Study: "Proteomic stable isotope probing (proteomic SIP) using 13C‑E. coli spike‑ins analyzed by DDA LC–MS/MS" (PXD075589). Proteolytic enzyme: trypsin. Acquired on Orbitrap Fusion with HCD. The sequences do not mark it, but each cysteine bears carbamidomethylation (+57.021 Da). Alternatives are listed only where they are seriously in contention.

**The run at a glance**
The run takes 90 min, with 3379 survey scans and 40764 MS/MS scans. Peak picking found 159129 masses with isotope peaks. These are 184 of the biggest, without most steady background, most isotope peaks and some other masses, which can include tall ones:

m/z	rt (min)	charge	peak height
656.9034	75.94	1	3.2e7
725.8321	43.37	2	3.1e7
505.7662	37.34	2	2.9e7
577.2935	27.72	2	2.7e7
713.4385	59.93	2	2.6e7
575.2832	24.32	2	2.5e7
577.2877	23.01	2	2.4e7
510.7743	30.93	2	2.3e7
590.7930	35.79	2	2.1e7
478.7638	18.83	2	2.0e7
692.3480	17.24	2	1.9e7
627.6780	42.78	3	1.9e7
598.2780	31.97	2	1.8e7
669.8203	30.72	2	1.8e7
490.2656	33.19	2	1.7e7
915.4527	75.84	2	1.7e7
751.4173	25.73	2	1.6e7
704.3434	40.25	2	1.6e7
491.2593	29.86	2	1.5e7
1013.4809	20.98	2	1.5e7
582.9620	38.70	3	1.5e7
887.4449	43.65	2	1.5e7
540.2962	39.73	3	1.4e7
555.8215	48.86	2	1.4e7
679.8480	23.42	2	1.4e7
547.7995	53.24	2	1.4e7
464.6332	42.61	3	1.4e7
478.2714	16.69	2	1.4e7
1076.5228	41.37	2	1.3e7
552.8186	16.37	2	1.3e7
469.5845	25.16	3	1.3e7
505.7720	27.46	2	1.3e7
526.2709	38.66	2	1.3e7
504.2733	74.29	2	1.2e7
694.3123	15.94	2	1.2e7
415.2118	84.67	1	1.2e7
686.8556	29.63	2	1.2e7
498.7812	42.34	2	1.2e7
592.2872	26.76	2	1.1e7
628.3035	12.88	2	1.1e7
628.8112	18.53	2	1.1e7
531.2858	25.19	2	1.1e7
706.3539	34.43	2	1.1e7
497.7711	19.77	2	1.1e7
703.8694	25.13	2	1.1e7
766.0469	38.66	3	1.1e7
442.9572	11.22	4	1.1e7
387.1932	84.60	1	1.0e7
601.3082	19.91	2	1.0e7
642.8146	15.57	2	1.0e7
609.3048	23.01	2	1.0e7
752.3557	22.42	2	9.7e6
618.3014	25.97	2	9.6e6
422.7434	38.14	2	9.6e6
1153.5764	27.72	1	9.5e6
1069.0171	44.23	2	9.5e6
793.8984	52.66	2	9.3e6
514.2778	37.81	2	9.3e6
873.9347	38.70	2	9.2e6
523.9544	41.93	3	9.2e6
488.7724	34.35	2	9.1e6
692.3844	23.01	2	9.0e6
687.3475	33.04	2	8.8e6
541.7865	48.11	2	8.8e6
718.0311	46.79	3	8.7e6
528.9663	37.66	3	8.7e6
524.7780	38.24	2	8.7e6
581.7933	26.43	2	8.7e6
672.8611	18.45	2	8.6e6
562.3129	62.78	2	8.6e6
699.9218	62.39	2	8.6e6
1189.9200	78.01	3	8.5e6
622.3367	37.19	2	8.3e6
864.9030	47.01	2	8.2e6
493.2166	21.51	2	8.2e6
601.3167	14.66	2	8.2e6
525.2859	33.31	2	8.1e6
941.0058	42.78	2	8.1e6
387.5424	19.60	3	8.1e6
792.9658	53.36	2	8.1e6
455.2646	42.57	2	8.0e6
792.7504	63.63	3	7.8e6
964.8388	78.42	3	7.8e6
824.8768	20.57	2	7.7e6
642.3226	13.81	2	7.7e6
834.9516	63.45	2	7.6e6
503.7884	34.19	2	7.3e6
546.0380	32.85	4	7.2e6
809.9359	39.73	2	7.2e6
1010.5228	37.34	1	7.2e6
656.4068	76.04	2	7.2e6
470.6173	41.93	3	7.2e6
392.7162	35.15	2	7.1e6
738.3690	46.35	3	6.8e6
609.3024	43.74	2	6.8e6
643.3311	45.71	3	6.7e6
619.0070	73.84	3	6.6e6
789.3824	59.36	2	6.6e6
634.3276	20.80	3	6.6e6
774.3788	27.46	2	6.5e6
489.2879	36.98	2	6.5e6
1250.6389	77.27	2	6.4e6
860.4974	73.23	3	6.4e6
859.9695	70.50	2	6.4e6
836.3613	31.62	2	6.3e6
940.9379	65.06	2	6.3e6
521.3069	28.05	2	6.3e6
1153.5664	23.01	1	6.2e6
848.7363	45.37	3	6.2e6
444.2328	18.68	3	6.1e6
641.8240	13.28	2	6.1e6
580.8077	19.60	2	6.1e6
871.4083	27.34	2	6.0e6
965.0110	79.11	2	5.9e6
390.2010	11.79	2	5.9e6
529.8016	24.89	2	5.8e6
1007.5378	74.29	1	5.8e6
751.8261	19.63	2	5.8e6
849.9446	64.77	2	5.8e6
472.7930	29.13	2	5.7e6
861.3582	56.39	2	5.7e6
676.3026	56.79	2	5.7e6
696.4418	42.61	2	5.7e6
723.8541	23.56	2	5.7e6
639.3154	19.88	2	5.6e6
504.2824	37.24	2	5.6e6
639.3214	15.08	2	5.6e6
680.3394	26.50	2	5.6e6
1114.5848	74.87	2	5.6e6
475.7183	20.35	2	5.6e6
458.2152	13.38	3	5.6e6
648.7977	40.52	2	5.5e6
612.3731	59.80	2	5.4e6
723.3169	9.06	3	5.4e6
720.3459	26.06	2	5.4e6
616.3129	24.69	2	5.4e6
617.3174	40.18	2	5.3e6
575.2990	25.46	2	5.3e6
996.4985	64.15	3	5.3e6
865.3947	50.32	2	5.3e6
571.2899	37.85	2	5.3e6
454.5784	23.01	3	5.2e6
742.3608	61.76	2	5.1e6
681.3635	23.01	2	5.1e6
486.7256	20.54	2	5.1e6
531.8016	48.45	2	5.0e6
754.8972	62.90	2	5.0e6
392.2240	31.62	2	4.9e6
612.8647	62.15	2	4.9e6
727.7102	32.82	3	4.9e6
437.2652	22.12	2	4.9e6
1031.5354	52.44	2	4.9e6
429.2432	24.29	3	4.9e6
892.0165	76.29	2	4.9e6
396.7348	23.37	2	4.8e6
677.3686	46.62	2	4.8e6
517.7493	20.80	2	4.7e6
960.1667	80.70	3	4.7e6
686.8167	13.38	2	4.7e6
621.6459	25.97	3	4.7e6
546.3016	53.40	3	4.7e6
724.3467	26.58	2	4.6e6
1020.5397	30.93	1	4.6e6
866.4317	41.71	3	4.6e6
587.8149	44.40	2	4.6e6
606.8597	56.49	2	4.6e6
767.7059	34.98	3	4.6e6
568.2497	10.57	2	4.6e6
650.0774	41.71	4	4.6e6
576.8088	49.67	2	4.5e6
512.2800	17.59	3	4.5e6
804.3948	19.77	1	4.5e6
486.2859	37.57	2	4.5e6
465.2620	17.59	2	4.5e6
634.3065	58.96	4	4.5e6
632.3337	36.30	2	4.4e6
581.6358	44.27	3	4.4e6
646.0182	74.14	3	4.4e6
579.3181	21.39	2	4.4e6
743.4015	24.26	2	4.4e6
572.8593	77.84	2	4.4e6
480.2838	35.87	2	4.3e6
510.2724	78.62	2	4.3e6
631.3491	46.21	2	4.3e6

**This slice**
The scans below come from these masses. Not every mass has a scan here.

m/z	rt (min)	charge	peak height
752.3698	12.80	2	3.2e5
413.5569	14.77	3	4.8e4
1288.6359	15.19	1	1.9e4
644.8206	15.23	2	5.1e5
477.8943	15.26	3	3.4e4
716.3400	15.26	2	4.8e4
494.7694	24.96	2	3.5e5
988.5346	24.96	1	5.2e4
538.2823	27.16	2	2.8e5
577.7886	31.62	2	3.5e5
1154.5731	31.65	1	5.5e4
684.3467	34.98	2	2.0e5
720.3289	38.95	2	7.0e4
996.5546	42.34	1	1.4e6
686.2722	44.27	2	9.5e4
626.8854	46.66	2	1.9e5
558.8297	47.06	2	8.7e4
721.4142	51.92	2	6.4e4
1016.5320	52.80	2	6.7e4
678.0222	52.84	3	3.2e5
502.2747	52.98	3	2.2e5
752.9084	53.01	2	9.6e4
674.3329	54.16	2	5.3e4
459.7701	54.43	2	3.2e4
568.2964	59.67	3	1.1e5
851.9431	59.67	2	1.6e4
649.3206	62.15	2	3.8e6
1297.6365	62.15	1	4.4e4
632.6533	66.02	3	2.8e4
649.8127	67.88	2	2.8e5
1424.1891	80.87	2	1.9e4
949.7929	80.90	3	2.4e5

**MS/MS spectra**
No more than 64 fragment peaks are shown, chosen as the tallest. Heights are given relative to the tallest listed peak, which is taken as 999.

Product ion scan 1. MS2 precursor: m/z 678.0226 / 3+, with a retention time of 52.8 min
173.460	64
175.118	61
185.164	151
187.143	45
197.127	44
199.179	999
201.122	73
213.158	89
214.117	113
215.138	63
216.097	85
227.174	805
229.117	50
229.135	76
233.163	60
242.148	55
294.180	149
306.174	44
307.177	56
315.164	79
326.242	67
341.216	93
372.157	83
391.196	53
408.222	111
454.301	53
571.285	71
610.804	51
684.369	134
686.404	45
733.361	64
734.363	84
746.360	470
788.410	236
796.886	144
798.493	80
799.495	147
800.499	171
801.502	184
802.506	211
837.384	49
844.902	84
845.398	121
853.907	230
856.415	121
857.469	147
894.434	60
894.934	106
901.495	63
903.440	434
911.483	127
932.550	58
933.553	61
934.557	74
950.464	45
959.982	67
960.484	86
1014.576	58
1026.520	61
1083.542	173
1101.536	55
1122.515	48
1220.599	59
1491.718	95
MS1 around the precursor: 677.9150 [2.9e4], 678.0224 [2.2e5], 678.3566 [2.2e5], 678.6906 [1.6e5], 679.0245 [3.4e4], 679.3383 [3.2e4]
Possible identities:
1. ILVNTPSSHGGIGDLYNFK [0.99]
Fragment annotation: 185.16 [LV-CO internal]; 199.18 [a2+]; 201.12 [DL-CO internal]; 213.16 [LV internal]; 214.12 [VN internal]; 216.10 [NT internal]; 227.17 [b2+]; 229.12 [DL internal]; 294.18 [y2+]; 315.16 [VNT internal]; 326.24 [b3+]; 391.20 [y3-NH3+]; 408.22 [y3+]; 571.29 [y4+]; 610.80 [y11++]; 684.37 [y5+]; 746.36 [y14++]; 796.89 [y15++]; 844.90 [y16-H2O++]; 845.40 [y16-NH3++]; 853.91 [y16++]; 856.42 [y7+]; 894.43 [y17-H2O++]; 894.93 [y17-NH3++]; 903.44 [y17++]; 959.98 [y18++]; 960.48 [y18++ M+1]; 1026.52 [y9+]; 1083.54 [y10+]; 1220.60 [y11+]; 1491.72 [y14+]

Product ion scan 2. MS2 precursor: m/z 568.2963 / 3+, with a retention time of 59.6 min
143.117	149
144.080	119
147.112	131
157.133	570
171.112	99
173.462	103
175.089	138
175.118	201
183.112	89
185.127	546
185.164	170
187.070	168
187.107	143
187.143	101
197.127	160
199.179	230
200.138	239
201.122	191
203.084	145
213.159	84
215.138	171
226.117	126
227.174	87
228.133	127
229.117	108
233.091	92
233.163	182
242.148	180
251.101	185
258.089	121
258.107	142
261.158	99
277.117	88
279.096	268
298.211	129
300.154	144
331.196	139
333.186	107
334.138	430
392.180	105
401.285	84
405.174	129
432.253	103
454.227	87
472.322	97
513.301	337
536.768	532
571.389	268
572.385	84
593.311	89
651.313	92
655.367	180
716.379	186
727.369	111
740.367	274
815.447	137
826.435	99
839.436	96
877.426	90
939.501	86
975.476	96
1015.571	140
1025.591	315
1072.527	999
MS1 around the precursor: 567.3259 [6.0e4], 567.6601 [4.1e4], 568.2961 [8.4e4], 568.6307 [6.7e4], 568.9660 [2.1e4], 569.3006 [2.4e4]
Possible identities:
1. IAGEFLPCVFHVSAR [0.99]
Fragment annotation: 157.13 [a2+]; 175.12 [y1+]; 185.13 [b2+]; 242.15 [b3+]; 258.11 [AGE internal]; 333.19 [y3+]; 334.14 [GEF internal]; 405.17 [AGEF internal]; 432.25 [y4+]; 536.77 [y9++]; 593.31 [y10++]; 716.38 [y6+]; 815.45 [y7+]; 975.48 [y8+]; 1072.53 [y9+]

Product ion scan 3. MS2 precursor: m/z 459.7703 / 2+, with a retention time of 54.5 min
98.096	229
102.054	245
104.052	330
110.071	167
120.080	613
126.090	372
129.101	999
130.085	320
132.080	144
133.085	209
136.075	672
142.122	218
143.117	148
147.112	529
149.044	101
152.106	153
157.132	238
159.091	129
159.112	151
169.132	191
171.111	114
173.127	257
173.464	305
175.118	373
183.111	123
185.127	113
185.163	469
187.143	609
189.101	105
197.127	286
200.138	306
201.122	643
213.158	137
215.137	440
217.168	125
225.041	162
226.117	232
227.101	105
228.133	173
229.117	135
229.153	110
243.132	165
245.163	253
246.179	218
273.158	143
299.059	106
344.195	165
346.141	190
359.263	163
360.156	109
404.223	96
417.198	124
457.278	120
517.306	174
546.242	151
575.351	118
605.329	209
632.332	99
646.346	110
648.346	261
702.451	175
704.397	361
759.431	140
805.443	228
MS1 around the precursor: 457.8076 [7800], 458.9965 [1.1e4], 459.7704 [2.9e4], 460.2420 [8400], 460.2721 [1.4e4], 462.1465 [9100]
Possible identities:
1. LTVMDLVK [0.99]
Fragment annotation: 104.05 [imm. M]; 129.10 [y1-H2O+]; 130.09 [y1-NH3+]; 147.11 [y1+]; 187.14 [a2+]; 197.13 [b2-H2O+]; 215.14 [b2+]; 229.15 [y2-NH3+]; 246.18 [y2+]; 346.14 [VMD internal]; 359.26 [y3+]; 360.16 [MDL internal]; 605.33 [y5+]; 704.40 [y6+]; 805.44 [y7+]

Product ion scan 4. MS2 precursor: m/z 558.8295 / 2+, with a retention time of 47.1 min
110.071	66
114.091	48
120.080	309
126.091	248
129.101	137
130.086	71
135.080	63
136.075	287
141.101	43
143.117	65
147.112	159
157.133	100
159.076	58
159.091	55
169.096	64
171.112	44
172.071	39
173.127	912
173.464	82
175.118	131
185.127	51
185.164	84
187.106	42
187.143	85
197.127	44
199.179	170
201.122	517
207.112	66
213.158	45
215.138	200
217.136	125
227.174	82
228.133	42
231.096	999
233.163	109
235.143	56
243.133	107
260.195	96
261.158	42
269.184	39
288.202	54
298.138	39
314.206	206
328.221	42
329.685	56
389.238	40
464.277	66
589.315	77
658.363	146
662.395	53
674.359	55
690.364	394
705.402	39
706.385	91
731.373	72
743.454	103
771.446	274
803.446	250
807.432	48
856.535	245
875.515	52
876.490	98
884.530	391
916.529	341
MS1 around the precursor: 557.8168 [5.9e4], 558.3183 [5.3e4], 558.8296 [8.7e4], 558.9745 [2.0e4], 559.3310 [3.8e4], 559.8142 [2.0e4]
Possible identities:
1. SILLTAEELK [0.99]
Fragment annotation: 129.10 [y1-H2O+]; 130.09 [y1-NH3+]; 147.11 [y1+]; 173.13 [a2+]; 201.12 [b2+]; 260.20 [y2+]; 314.21 [b3+]; 328.22 [LLT internal]; 389.24 [y3+]; 589.32 [y5+]; 690.36 [y6+]; 803.45 [y7+]; 916.53 [y8+]

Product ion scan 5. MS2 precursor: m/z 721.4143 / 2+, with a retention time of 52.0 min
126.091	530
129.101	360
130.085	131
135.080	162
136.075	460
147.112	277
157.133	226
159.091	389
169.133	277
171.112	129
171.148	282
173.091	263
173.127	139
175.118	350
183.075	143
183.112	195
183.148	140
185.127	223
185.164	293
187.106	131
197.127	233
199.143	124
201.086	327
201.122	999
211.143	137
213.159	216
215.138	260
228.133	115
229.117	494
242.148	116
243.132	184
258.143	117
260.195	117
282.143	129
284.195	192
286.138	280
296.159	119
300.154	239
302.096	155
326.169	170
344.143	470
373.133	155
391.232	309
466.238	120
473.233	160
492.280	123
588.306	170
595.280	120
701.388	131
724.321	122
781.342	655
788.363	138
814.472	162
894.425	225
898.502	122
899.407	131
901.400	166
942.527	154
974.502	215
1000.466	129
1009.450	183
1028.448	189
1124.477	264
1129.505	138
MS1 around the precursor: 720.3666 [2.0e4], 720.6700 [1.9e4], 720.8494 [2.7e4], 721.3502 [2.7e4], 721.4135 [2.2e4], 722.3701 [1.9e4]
Possible identities:
1. VLAAICASPTILGR [0.90]
Fragment annotation: 175.12 [y1+]; 185.16 [a2+]; 213.16 [b2+]; 284.20 [b3+]; 814.47 [y8+]; 974.50 [y9+]

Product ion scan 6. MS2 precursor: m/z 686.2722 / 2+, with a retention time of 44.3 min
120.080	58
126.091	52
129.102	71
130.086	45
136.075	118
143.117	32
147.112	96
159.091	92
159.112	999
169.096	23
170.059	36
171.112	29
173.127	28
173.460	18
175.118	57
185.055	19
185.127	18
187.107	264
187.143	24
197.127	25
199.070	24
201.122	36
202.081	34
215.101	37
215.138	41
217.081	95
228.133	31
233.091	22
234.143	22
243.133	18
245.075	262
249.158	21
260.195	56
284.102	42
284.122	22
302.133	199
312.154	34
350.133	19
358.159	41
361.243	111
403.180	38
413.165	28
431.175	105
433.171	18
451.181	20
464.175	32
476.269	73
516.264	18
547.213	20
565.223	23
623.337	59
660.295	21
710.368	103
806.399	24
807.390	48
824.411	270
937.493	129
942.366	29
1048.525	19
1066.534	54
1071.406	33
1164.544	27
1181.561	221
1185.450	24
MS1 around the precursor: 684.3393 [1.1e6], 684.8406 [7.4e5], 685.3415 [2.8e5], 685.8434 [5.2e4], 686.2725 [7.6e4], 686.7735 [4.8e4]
Possible identities:
1. WNENCCFWR [0.70]
Fragment annotation: 120.08 [imm. F]; 159.09 [imm. W]; 175.12 [y1+]; 284.10 [b2-NH3+]; 942.37 [y6+]; 1071.41 [y7+]; 1185.45 [y8+]

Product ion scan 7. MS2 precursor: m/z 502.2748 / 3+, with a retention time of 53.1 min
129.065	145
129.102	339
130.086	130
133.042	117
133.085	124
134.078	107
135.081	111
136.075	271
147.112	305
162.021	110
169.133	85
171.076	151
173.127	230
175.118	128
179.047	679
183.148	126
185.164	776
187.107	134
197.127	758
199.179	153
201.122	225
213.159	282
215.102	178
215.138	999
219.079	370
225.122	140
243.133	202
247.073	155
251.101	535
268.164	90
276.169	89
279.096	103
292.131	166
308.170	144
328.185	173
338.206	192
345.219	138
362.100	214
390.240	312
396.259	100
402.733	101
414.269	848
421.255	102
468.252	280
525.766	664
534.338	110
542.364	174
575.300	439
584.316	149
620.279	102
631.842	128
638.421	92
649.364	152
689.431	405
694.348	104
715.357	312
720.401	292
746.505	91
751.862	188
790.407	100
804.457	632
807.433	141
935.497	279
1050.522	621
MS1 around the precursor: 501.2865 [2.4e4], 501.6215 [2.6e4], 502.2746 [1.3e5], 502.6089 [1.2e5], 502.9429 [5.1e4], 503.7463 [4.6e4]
Possible identities:
1. EILVDMDFKPGIK [0.99]
Fragment annotation: 129.10 [y1-H2O+]; 130.09 [y1-NH3+]; 147.11 [y1+]; 185.16 [LV-CO internal]; 187.11 [VD-CO internal]; 213.16 [LV internal]; 215.10 [VD internal]; 215.14 [a2+]; 219.08 [DM-CO internal]; 225.12 [b2-H2O+]; 243.13 [b2+]; 247.07 [DM internal]; 268.16 [PGI internal]; 276.17 [FK internal]; 328.19 [LVD internal]; 338.21 [b3-H2O+]; 345.22 [y6++]; 362.10 [DMD internal]; 396.26 [y4-H2O+]; 402.73 [y7++]; 414.27 [y4+]; 468.25 [y8++]; 525.77 [y9++]; 542.36 [y5+]; 575.30 [y10++]; 631.84 [y11++]; 689.43 [y6+]; 804.46 [y7+]; 935.50 [y8+]; 1050.52 [y9+]

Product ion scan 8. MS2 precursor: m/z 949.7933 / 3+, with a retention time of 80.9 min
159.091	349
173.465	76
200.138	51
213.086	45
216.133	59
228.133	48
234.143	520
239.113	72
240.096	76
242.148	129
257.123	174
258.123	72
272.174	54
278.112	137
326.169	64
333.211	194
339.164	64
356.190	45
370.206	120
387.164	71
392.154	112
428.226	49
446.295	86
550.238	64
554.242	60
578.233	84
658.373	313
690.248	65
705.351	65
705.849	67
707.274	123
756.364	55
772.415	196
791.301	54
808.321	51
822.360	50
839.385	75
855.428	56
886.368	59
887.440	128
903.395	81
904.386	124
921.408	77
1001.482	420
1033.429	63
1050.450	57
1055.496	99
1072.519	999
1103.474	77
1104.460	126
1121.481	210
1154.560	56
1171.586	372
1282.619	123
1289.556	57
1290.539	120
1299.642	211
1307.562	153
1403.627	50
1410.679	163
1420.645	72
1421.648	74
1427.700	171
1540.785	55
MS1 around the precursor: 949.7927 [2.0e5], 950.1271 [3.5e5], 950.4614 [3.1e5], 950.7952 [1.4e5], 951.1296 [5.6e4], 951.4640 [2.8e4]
Possible identities:
1. YNNWETIEAWIQQVANDNPDLVSK [0.99]
Fragment annotation: 159.09 [imm. W]; 200.14 [QV-CO internal]; 213.09 [PD internal]; 216.13 [y2-H2O+]; 228.13 [QV internal]; 234.14 [y2+]; 242.15 [IQ internal]; 257.12 [QQ internal]; 258.12 [AW internal]; 278.11 [b2+]; 326.17 [PDL internal]; 333.21 [y3+]; 356.19 [QQV internal]; 370.21 [IQQ internal]; 387.16 [EAW internal]; 392.15 [b3+]; 428.23 [WIQ internal]; 446.30 [y4+]; 550.24 [a4+]; 578.23 [b4+]; 658.37 [y6+]; 690.25 [b5-NH3+]; 705.35 [y13-H2O++]; 705.85 [y13-H2O++ M+1]; 707.27 [b5+]; 772.42 [y7+]; 791.30 [b6-NH3+]; 808.32 [b6+]; 855.43 [y15-NH3++]; 887.44 [y8+]; 903.40 [b7-H2O+]; 904.39 [b7-NH3+]; 921.41 [b7+]; 1001.48 [y9+]; 1050.45 [b8+]; 1055.50 [y10-NH3+]; 1072.52 [y10+]; 1103.47 [b9-H2O+]; 1104.46 [b9-NH3+]; 1121.48 [b9+]; 1154.56 [y11-NH3+]; 1171.59 [y11+]; 1282.62 [y12-NH3+]; 1289.56 [b10-H2O+]; 1290.54 [b10-NH3+]; 1299.64 [y12+]; 1307.56 [b10+]; 1403.63 [b11-NH3+]; 1410.68 [y13-NH3+]; 1420.65 [b11+]; 1421.65 [b11+ M+1]; 1427.70 [y13+]; 1540.79 [y14+]

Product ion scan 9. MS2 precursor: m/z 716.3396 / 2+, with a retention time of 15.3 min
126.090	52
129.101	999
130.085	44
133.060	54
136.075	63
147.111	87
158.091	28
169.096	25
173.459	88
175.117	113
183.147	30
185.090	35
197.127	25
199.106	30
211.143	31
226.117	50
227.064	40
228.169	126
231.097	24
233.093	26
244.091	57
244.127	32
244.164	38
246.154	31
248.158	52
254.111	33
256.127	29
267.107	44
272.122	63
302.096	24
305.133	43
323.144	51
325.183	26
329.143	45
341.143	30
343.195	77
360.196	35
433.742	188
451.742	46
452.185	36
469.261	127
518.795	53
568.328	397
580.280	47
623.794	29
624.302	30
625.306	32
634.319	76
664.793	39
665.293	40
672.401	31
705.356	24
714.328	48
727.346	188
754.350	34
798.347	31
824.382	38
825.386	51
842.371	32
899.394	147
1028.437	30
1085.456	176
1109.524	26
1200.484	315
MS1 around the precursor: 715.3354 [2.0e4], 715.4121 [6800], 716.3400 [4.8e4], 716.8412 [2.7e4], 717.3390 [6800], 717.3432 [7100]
Possible identities:
1. NAHEQFAPASMTK [0.90]
Fragment annotation: 129.10 [y1-H2O+]; 130.09 [y1-NH3+]; 147.11 [y1+]; 158.09 [a2+]; 248.16 [y2+]; 305.13 [b3-H2O+]; 323.14 [b3+]; 452.19 [b4+]; 623.79 [y11++]; 634.32 [y6+]; 705.36 [y7+]; 798.35 [b7+]; 1109.52 [y10+]

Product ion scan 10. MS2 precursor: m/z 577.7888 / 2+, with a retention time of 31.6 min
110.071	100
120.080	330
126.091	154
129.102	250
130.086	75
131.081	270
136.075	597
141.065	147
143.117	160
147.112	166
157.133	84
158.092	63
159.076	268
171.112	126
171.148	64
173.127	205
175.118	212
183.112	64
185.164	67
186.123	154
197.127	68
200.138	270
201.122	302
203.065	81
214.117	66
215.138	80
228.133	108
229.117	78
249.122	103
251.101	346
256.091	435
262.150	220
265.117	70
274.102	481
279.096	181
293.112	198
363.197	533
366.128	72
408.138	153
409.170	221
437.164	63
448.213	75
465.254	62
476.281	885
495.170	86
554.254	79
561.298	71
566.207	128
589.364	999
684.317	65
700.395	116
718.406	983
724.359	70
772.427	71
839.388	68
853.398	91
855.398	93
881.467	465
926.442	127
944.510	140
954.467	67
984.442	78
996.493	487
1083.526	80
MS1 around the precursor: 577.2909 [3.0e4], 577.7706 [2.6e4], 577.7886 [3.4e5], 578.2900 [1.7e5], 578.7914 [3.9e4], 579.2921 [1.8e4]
Possible identities:
1. ASDYEILTSR [0.99]
Fragment annotation: 131.08 [a2+]; 136.08 [imm. Y]; 141.07 [b2-H2O+]; 158.09 [y1-NH3+]; 159.08 [b2+]; 175.12 [y1+]; 197.13 [LT-H2O internal]; 203.07 [SD internal]; 215.14 [LT internal]; 251.10 [DY-CO internal]; 256.09 [b3-H2O+]; 262.15 [y2+]; 265.12 [YE-CO internal]; 274.10 [b3+]; 279.10 [DY internal]; 293.11 [YE internal]; 363.20 [y3+]; 366.13 [SDY internal]; 408.14 [DYE internal]; 409.17 [a4+]; 437.16 [b4+]; 476.28 [y4+]; 495.17 [SDYE internal]; 566.21 [b5+]; 589.36 [y5+]; 700.40 [y6-H2O+]; 718.41 [y6+]; 881.47 [y7+]; 996.49 [y8+]; 1083.53 [y9+]

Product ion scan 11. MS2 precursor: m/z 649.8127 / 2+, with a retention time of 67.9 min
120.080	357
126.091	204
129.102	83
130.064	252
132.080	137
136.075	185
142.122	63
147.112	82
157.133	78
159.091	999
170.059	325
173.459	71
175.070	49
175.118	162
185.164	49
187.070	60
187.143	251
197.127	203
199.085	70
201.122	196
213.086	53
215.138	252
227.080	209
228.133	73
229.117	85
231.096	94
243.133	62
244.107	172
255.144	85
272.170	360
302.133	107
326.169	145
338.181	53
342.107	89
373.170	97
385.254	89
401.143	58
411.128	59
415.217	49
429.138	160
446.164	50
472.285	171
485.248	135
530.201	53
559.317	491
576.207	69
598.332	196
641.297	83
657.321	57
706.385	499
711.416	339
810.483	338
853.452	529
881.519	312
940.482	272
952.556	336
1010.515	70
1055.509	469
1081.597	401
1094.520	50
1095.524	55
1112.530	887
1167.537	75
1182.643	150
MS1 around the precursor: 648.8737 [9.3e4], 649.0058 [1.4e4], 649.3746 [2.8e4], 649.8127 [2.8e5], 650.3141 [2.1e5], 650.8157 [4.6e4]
Possible identities:
1. WGN[Deamidated]SFFSSLPR [0.99]
Fragment annotation: 120.08 [imm. F]; 159.09 [imm. W]; 175.07 [SS internal]; 175.12 [y1+]; 201.12 [SL internal]; 244.11 [b2+]; 255.14 [y2-NH3+]; 272.17 [y2+]; 342.11 [b3-NH3+]; 385.25 [y3+]; 429.14 [b4-NH3+]; 446.16 [b4+]; 472.29 [y4+]; 559.32 [y5+]; 576.21 [b5-NH3+]; 641.30 [prec-NH3++]; 706.39 [y6+]; 853.45 [y7+]; 940.48 [y8+]; 1055.51 [y9+]; 1094.52 [y10-H2O+]; 1095.52 [y10-H2O+ M+1]; 1112.53 [y10+]

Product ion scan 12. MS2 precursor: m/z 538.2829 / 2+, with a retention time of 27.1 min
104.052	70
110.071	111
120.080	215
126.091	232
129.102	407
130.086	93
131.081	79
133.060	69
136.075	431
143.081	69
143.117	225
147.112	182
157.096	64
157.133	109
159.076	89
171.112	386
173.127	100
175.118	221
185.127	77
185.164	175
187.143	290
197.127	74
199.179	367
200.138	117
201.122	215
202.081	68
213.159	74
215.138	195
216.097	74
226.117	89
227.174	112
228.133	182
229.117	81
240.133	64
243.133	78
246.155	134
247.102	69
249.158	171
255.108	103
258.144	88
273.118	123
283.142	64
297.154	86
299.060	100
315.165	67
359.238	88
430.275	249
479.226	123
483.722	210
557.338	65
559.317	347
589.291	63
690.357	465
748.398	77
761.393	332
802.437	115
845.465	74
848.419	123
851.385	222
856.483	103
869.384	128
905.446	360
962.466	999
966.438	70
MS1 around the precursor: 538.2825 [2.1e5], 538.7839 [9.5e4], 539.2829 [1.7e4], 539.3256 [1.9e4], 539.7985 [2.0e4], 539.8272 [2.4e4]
Possible identities:
1. IGGSAMEAIAR [0.99]
Fragment annotation: 104.05 [imm. M]; 131.08 [SA-CO internal]; 143.12 [a2+]; 157.13 [AI-CO internal]; 159.08 [SA internal]; 171.11 [b2+]; 175.12 [y1+]; 185.13 [AI internal]; 200.14 [a3+]; 202.08 [GGS internal]; 216.10 [GSA internal]; 228.13 [b3+]; 246.16 [y2+]; 273.12 [GGSA internal]; 297.15 [b4-H2O+]; 315.17 [b4+]; 359.24 [y3+]; 430.28 [y4+]; 559.32 [y5+]; 690.36 [y6+]; 761.39 [y7+]; 848.42 [y8+]; 905.45 [y9+]; 962.47 [y10+]

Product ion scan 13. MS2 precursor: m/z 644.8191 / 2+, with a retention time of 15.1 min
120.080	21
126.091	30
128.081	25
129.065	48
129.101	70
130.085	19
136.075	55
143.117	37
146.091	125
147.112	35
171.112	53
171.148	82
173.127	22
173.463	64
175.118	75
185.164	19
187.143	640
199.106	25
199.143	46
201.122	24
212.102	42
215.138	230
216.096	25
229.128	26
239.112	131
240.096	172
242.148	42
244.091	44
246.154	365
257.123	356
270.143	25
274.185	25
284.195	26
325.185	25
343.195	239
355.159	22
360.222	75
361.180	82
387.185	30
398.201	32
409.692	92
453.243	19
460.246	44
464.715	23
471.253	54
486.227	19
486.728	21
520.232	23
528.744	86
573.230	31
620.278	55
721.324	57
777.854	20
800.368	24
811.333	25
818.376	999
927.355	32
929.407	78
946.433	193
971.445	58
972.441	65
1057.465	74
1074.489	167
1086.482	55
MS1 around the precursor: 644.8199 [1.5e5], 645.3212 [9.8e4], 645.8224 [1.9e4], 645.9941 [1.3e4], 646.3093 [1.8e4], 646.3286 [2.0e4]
Possible identities:
1. TIQQPTCVDAR [0.99]
Fragment annotation: 171.11 [PT-CO internal]; 175.12 [y1+]; 187.14 [a2+]; 199.11 [PT internal]; 215.14 [b2+]; 229.13 [y2-NH3+]; 242.15 [IQ internal]; 246.15 [y2+]; 257.12 [QQ internal]; 325.19 [b3-H2O+]; 343.20 [b3+]; 361.18 [y3+]; 409.69 [y7++]; 453.24 [b4-H2O+]; 460.25 [y4+]; 464.72 [y8-H2O++]; 471.25 [b4+]; 528.74 [y9-H2O++]; 573.23 [PTCVD internal]; 620.28 [y5+]; 721.32 [y6+]; 800.37 [y7-H2O+]; 818.38 [y7+]; 929.41 [y8-NH3+]; 946.43 [y8+]; 1057.47 [y9-NH3+]; 1074.49 [y9+]

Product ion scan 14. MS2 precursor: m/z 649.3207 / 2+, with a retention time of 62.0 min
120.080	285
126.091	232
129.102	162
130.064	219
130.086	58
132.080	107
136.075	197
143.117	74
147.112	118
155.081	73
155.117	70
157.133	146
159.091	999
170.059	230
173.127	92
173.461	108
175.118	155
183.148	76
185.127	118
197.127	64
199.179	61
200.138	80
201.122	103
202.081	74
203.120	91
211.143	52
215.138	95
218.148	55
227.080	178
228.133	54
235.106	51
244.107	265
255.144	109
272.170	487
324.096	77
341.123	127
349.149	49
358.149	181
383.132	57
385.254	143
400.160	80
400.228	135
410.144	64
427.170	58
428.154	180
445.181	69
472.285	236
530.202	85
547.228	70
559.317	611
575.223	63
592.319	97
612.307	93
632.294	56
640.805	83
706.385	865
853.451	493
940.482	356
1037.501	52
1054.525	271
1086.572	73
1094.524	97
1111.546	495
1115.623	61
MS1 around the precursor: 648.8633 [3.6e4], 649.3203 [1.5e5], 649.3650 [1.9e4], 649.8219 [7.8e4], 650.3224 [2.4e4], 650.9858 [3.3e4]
Relative to scan 11, the neutral mass is about 0.98 Da lighter. Recurring here: scan 11's y1+, y2+, y3+, y4+, y5+, y6+, y7+ and y8+. Moved by the same mass: scan 11's b4+ to 445.18, y9+ to 1054.53, y10+ to 1111.55.
Possible identities:
1. WGNSFFSSLPR [0.99]
Fragment annotation: 120.08 [imm. F]; 159.09 [imm. W]; 173.13 [SL-CO internal]; 175.12 [y1+]; 183.15 [LP-CO internal]; 201.12 [SL internal]; 202.08 [NS internal]; 211.14 [LP internal]; 235.11 [SF internal]; 244.11 [b2+]; 255.14 [y2-NH3+]; 272.17 [y2+]; 341.12 [b3-NH3+]; 349.15 [NSF internal]; 358.15 [b3+]; 385.25 [y3+]; 427.17 [b4-H2O+]; 428.15 [b4-NH3+]; 445.18 [b4+]; 472.29 [y4+]; 559.32 [y5+]; 575.22 [b5-NH3+]; 640.81 [prec-NH3++]; 706.39 [y6+]; 853.45 [y7+]; 940.48 [y8+]; 1037.50 [y9-NH3+]; 1054.53 [y9+]; 1094.52 [y10-NH3+]; 1111.55 [y10+]

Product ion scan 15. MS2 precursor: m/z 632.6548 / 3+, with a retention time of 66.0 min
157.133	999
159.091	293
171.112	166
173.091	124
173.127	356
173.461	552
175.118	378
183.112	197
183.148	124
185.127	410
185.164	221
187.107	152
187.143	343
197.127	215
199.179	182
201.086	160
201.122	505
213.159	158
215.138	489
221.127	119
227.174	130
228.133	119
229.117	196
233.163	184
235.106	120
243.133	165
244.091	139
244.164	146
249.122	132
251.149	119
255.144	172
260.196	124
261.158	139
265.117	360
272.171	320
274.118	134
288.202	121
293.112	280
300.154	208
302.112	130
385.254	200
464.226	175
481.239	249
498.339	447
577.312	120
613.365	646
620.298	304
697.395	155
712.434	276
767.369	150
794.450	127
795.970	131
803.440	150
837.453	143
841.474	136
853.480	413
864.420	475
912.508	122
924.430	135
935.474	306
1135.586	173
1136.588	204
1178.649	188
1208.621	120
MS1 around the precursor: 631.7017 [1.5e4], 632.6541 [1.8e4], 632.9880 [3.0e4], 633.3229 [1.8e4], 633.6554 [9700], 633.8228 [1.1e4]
Possible identities:
1. FLLHYNFPPFSTGEAR [0.90]
Fragment annotation: 175.12 [y1+]; 233.16 [a2+]; 261.16 [b2+]; 481.24 [y9++]; 620.30 [y6+]; 767.37 [y7+]; 864.42 [y8+]; 935.47 [b7+]

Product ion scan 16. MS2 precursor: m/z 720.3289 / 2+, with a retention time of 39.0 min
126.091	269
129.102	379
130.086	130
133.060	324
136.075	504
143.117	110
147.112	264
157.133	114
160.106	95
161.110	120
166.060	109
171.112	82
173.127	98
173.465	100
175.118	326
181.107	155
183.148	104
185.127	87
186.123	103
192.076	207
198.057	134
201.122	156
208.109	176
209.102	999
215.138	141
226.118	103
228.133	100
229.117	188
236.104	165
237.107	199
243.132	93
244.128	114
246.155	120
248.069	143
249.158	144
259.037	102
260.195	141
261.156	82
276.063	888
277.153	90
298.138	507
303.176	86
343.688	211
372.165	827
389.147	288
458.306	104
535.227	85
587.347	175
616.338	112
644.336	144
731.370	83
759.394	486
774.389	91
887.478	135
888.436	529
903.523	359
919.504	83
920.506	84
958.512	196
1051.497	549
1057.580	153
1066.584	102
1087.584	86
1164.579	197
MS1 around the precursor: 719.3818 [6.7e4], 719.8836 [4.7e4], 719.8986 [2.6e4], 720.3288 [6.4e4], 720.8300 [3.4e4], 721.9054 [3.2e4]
Possible identities:
1. DCLYEGDEVIAR [0.99]
Fragment annotation: 136.08 [imm. Y]; 175.12 [y1+]; 246.16 [y2+]; 248.07 [a2+]; 276.06 [b2+]; 389.15 [b3+]; 458.31 [y4+]; 587.35 [y5+]; 759.39 [y7+]; 888.44 [y8+]; 1051.50 [y9+]; 1164.58 [y10+]

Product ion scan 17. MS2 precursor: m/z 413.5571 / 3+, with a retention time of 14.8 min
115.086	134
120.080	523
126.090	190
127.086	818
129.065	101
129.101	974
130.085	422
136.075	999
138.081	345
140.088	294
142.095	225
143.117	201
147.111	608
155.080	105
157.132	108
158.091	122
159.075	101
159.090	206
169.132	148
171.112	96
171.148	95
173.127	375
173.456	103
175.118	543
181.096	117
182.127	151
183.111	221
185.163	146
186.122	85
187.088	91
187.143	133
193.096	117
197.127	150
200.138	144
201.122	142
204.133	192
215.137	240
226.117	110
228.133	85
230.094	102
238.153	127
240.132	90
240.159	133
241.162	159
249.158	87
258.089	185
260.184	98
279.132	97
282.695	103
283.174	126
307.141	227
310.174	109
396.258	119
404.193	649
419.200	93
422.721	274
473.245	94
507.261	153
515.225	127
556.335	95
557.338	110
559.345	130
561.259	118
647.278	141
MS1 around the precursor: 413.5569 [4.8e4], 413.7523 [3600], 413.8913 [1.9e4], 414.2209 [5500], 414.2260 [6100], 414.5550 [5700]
Possible identities: not identified

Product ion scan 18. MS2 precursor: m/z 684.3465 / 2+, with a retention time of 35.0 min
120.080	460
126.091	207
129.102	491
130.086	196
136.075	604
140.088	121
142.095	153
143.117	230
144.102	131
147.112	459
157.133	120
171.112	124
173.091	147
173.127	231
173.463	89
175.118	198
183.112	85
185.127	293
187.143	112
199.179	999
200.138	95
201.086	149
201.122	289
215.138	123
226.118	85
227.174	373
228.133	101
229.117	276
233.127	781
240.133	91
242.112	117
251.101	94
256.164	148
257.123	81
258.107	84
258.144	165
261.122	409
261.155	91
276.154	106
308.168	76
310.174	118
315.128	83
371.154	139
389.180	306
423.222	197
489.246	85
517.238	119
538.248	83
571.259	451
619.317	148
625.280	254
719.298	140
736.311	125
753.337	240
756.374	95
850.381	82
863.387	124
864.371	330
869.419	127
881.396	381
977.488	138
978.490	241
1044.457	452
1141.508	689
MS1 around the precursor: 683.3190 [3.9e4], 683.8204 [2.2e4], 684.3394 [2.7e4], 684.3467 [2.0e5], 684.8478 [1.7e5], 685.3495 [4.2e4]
Possible identities:
1. ILPYQQSDFEK [0.75]
Fragment annotation: 120.08 [imm. F]; 129.10 [y1-H2O+]; 130.09 [y1-NH3+]; 136.08 [imm. Y]; 147.11 [y1+]; 199.18 [a2+]; 227.17 [b2+]; 233.13 [PY-CO internal]; 257.12 [QQ internal]; 258.14 [y2-H2O+]; 261.12 [PY internal]; 276.15 [y2+]; 389.18 [PYQ internal]; 423.22 [y3+]; 517.24 [PYQQ internal]; 538.25 [y4+]; 571.26 [y9++]; 625.28 [y5+]; 719.30 [PYQQSD internal]; 736.31 [y6-NH3+]; 753.34 [y6+]; 863.39 [y7-H2O+]; 864.37 [y7-NH3+]; 881.40 [y7+]; 1044.46 [y8+]; 1141.51 [y9+]

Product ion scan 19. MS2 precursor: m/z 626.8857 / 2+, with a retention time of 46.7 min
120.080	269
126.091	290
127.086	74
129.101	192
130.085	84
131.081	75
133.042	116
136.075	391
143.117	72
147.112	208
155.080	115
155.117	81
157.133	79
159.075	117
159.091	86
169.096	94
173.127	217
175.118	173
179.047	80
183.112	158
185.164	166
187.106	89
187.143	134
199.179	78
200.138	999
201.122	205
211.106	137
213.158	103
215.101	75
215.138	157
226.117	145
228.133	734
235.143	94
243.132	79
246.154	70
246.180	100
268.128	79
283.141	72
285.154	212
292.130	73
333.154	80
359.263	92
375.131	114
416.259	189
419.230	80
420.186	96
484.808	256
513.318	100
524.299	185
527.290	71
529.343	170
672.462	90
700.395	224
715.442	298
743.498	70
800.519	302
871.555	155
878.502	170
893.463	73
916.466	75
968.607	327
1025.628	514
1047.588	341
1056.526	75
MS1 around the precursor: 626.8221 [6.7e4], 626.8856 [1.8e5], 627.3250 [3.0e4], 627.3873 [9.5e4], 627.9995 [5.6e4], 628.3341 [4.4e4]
Possible identities:
1. NLGPAGATLVIVK [0.99]
Fragment annotation: 127.09 [GP-CO internal]; 129.10 [y1-H2O+]; 130.09 [y1-NH3+]; 147.11 [y1+]; 155.08 [GP internal]; 169.10 [PA internal]; 185.16 [LV-CO internal]; 187.14 [TL-CO internal]; 200.14 [a2+]; 211.11 [b2-NH3+]; 213.16 [LV internal]; 215.14 [TL internal]; 226.12 [GPA internal]; 228.13 [b2+]; 246.18 [y2+]; 268.13 [b3-NH3+]; 285.15 [b3+]; 359.26 [y3+]; 484.81 [y10++]; 513.32 [y11++]; 672.46 [y6+]; 743.50 [y7+]; 800.52 [y8+]; 871.56 [y9+]; 968.61 [y10+]; 1025.63 [y11+]

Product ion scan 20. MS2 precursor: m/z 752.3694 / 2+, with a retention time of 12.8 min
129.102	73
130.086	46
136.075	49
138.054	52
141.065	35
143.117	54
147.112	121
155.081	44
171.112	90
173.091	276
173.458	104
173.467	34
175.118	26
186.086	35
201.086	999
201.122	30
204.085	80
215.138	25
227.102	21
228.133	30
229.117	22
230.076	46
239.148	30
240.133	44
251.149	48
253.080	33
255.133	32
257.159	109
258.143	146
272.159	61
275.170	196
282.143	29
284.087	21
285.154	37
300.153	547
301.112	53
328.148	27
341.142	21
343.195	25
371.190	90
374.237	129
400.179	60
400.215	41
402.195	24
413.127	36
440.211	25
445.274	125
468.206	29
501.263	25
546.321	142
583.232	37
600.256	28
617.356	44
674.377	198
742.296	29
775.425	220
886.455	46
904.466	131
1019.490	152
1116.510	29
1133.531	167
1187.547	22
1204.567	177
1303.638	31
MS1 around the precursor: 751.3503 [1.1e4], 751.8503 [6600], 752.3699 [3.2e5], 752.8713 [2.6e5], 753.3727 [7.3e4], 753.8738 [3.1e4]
Possible identities:
1. AEVANDETGATAVQK [0.99]
Fragment annotation: 129.10 [y1-H2O+]; 130.09 [y1-NH3+]; 143.12 [VA-CO internal]; 147.11 [y1+]; 171.11 [VA internal]; 173.09 [a2+]; 186.09 [AN internal]; 201.09 [b2+]; 201.12 [EV-CO internal]; 228.13 [VQ internal]; 229.12 [EV internal]; 230.08 [ND internal]; 257.16 [y2-H2O+]; 258.14 [y2-NH3+]; 272.16 [a3+]; 275.17 [y2+]; 282.14 [b3-H2O+]; 285.15 [VAN internal]; 300.15 [b3+]; 301.11 [AND internal]; 343.20 [a4+]; 371.19 [b4+]; 374.24 [y3+]; 400.18 [VAND internal]; 400.22 [TAVQ internal]; 445.27 [y4+]; 468.21 [b5-NH3+]; 546.32 [y5+]; 583.23 [b6-NH3+]; 600.26 [b6+]; 617.36 [y6+]; 674.38 [y7+]; 775.43 [y8+]; 886.46 [y9-H2O+]; 904.47 [y9+]; 1019.49 [y10+]; 1116.51 [y11-NH3+]; 1133.53 [y11+]; 1187.55 [y12-NH3+]; 1204.57 [y12+]; 1303.64 [y13+]

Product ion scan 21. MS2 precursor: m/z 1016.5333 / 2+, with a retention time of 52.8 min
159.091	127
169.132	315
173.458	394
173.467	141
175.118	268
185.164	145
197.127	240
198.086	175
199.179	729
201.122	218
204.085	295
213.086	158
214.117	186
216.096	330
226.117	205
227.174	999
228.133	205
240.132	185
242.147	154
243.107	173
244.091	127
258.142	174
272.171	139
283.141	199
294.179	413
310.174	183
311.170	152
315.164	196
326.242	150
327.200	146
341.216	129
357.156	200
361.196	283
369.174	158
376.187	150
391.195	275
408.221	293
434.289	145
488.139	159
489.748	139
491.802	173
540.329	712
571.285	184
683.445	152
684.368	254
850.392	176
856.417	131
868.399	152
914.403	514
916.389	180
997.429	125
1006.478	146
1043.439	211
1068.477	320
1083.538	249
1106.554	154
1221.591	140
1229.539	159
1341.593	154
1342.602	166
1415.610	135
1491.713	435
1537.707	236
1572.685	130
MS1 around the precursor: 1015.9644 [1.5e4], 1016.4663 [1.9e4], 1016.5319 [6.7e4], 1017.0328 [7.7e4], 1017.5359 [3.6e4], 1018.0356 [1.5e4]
Same neutral mass as scan 1, at another charge and at about the same time. Recurring here: scan 1's b3+, y2+, y3+, y4+, y5+, y7+, y10+ and y14+.
Possible identities:
1. ILVNTPSSHGGIGDLYNFK [0.99]
Fragment annotation: 199.18 [a2+]; 227.17 [b2+]; 228.13 [GGI internal]; 294.18 [y2+]; 315.16 [VNT internal]; 326.24 [b3+]; 327.20 [LVN internal]; 391.20 [y3-NH3+]; 408.22 [y3+]; 571.29 [y4+]; 684.37 [y5+]; 856.42 [y7+]; 1083.54 [y10+]; 1491.71 [y14+]

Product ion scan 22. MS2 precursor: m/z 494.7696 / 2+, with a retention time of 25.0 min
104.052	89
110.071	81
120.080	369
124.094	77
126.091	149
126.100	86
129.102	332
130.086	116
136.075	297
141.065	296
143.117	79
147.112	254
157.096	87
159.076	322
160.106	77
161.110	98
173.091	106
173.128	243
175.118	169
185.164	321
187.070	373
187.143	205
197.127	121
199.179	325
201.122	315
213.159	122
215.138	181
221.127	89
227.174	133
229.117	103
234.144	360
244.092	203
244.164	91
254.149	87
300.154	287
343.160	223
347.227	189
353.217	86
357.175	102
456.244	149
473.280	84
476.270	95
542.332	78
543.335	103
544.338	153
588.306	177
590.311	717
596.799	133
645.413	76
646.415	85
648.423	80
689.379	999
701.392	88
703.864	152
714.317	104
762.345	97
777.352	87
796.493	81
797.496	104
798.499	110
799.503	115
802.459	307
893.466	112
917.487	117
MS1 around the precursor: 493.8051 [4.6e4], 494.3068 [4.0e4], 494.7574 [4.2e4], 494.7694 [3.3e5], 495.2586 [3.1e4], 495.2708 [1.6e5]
Possible identities:
1. ADIVNEISK [0.99]
Fragment annotation: 129.10 [y1-H2O+]; 130.09 [y1-NH3+]; 147.11 [y1+]; 159.08 [a2+]; 187.07 [b2+]; 234.14 [y2+]; 300.15 [b3+]; 343.16 [VNE internal]; 347.23 [y3+]; 357.18 [NEI internal]; 456.24 [IVNE internal]; 476.27 [y4+]; 590.31 [y5+]; 689.38 [y6+]; 802.46 [y7+]; 917.49 [y8+]

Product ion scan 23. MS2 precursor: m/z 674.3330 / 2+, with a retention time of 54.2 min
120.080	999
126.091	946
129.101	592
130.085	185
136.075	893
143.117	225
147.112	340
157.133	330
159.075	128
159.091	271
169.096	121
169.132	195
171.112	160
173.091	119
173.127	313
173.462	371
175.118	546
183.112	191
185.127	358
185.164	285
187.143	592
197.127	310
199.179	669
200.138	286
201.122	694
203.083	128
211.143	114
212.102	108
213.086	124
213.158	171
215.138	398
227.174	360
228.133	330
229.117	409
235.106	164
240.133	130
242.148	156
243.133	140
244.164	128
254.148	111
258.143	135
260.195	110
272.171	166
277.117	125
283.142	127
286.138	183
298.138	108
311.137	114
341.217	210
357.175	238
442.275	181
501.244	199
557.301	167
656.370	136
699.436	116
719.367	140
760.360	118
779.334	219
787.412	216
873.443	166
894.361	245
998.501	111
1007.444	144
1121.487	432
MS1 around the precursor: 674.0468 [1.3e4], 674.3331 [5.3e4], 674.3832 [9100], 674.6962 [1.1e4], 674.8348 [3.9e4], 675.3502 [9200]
Possible identities: none found

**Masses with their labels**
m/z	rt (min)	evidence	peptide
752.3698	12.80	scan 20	AEVANDETGATAVQK
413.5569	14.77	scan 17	no label
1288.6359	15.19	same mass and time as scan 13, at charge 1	TIQQPTCVDAR
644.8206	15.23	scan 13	TIQQPTCVDAR
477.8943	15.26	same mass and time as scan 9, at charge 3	NAHEQFAPASMTK
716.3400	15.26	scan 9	NAHEQFAPASMTK
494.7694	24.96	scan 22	ADIVNEISK
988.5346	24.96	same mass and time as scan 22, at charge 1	ADIVNEISK
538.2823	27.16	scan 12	IGGSAMEAIAR
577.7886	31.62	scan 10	ASDYEILTSR
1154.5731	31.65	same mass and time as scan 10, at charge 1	ASDYEILTSR
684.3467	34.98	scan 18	ILPYQQSDFEK (uncertain)
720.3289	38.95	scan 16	DCLYEGDEVIAR
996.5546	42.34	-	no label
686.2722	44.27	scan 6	WNENCCFWR (uncertain)
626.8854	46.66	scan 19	NLGPAGATLVIVK
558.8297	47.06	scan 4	SILLTAEELK
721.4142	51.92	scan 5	VLAAICASPTILGR
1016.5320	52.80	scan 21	ILVNTPSSHGGIGDLYNFK
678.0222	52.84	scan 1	ILVNTPSSHGGIGDLYNFK
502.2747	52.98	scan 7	EILVDMDFKPGIK
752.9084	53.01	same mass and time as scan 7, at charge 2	EILVDMDFKPGIK
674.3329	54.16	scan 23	no label
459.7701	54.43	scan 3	LTVMDLVK
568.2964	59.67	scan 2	IAGEFLPCVFHVSAR
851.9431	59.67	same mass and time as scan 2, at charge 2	IAGEFLPCVFHVSAR
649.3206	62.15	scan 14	WGNSFFSSLPR
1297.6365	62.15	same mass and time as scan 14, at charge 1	WGNSFFSSLPR
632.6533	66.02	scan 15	FLLHYNFPPFSTGEAR
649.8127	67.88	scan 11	WGN[Deamidated]SFFSSLPR
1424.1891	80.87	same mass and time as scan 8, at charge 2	YNNWETIEAWIQQVANDNPDLVSK
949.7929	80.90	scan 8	YNNWETIEAWIQQVANDNPDLVSK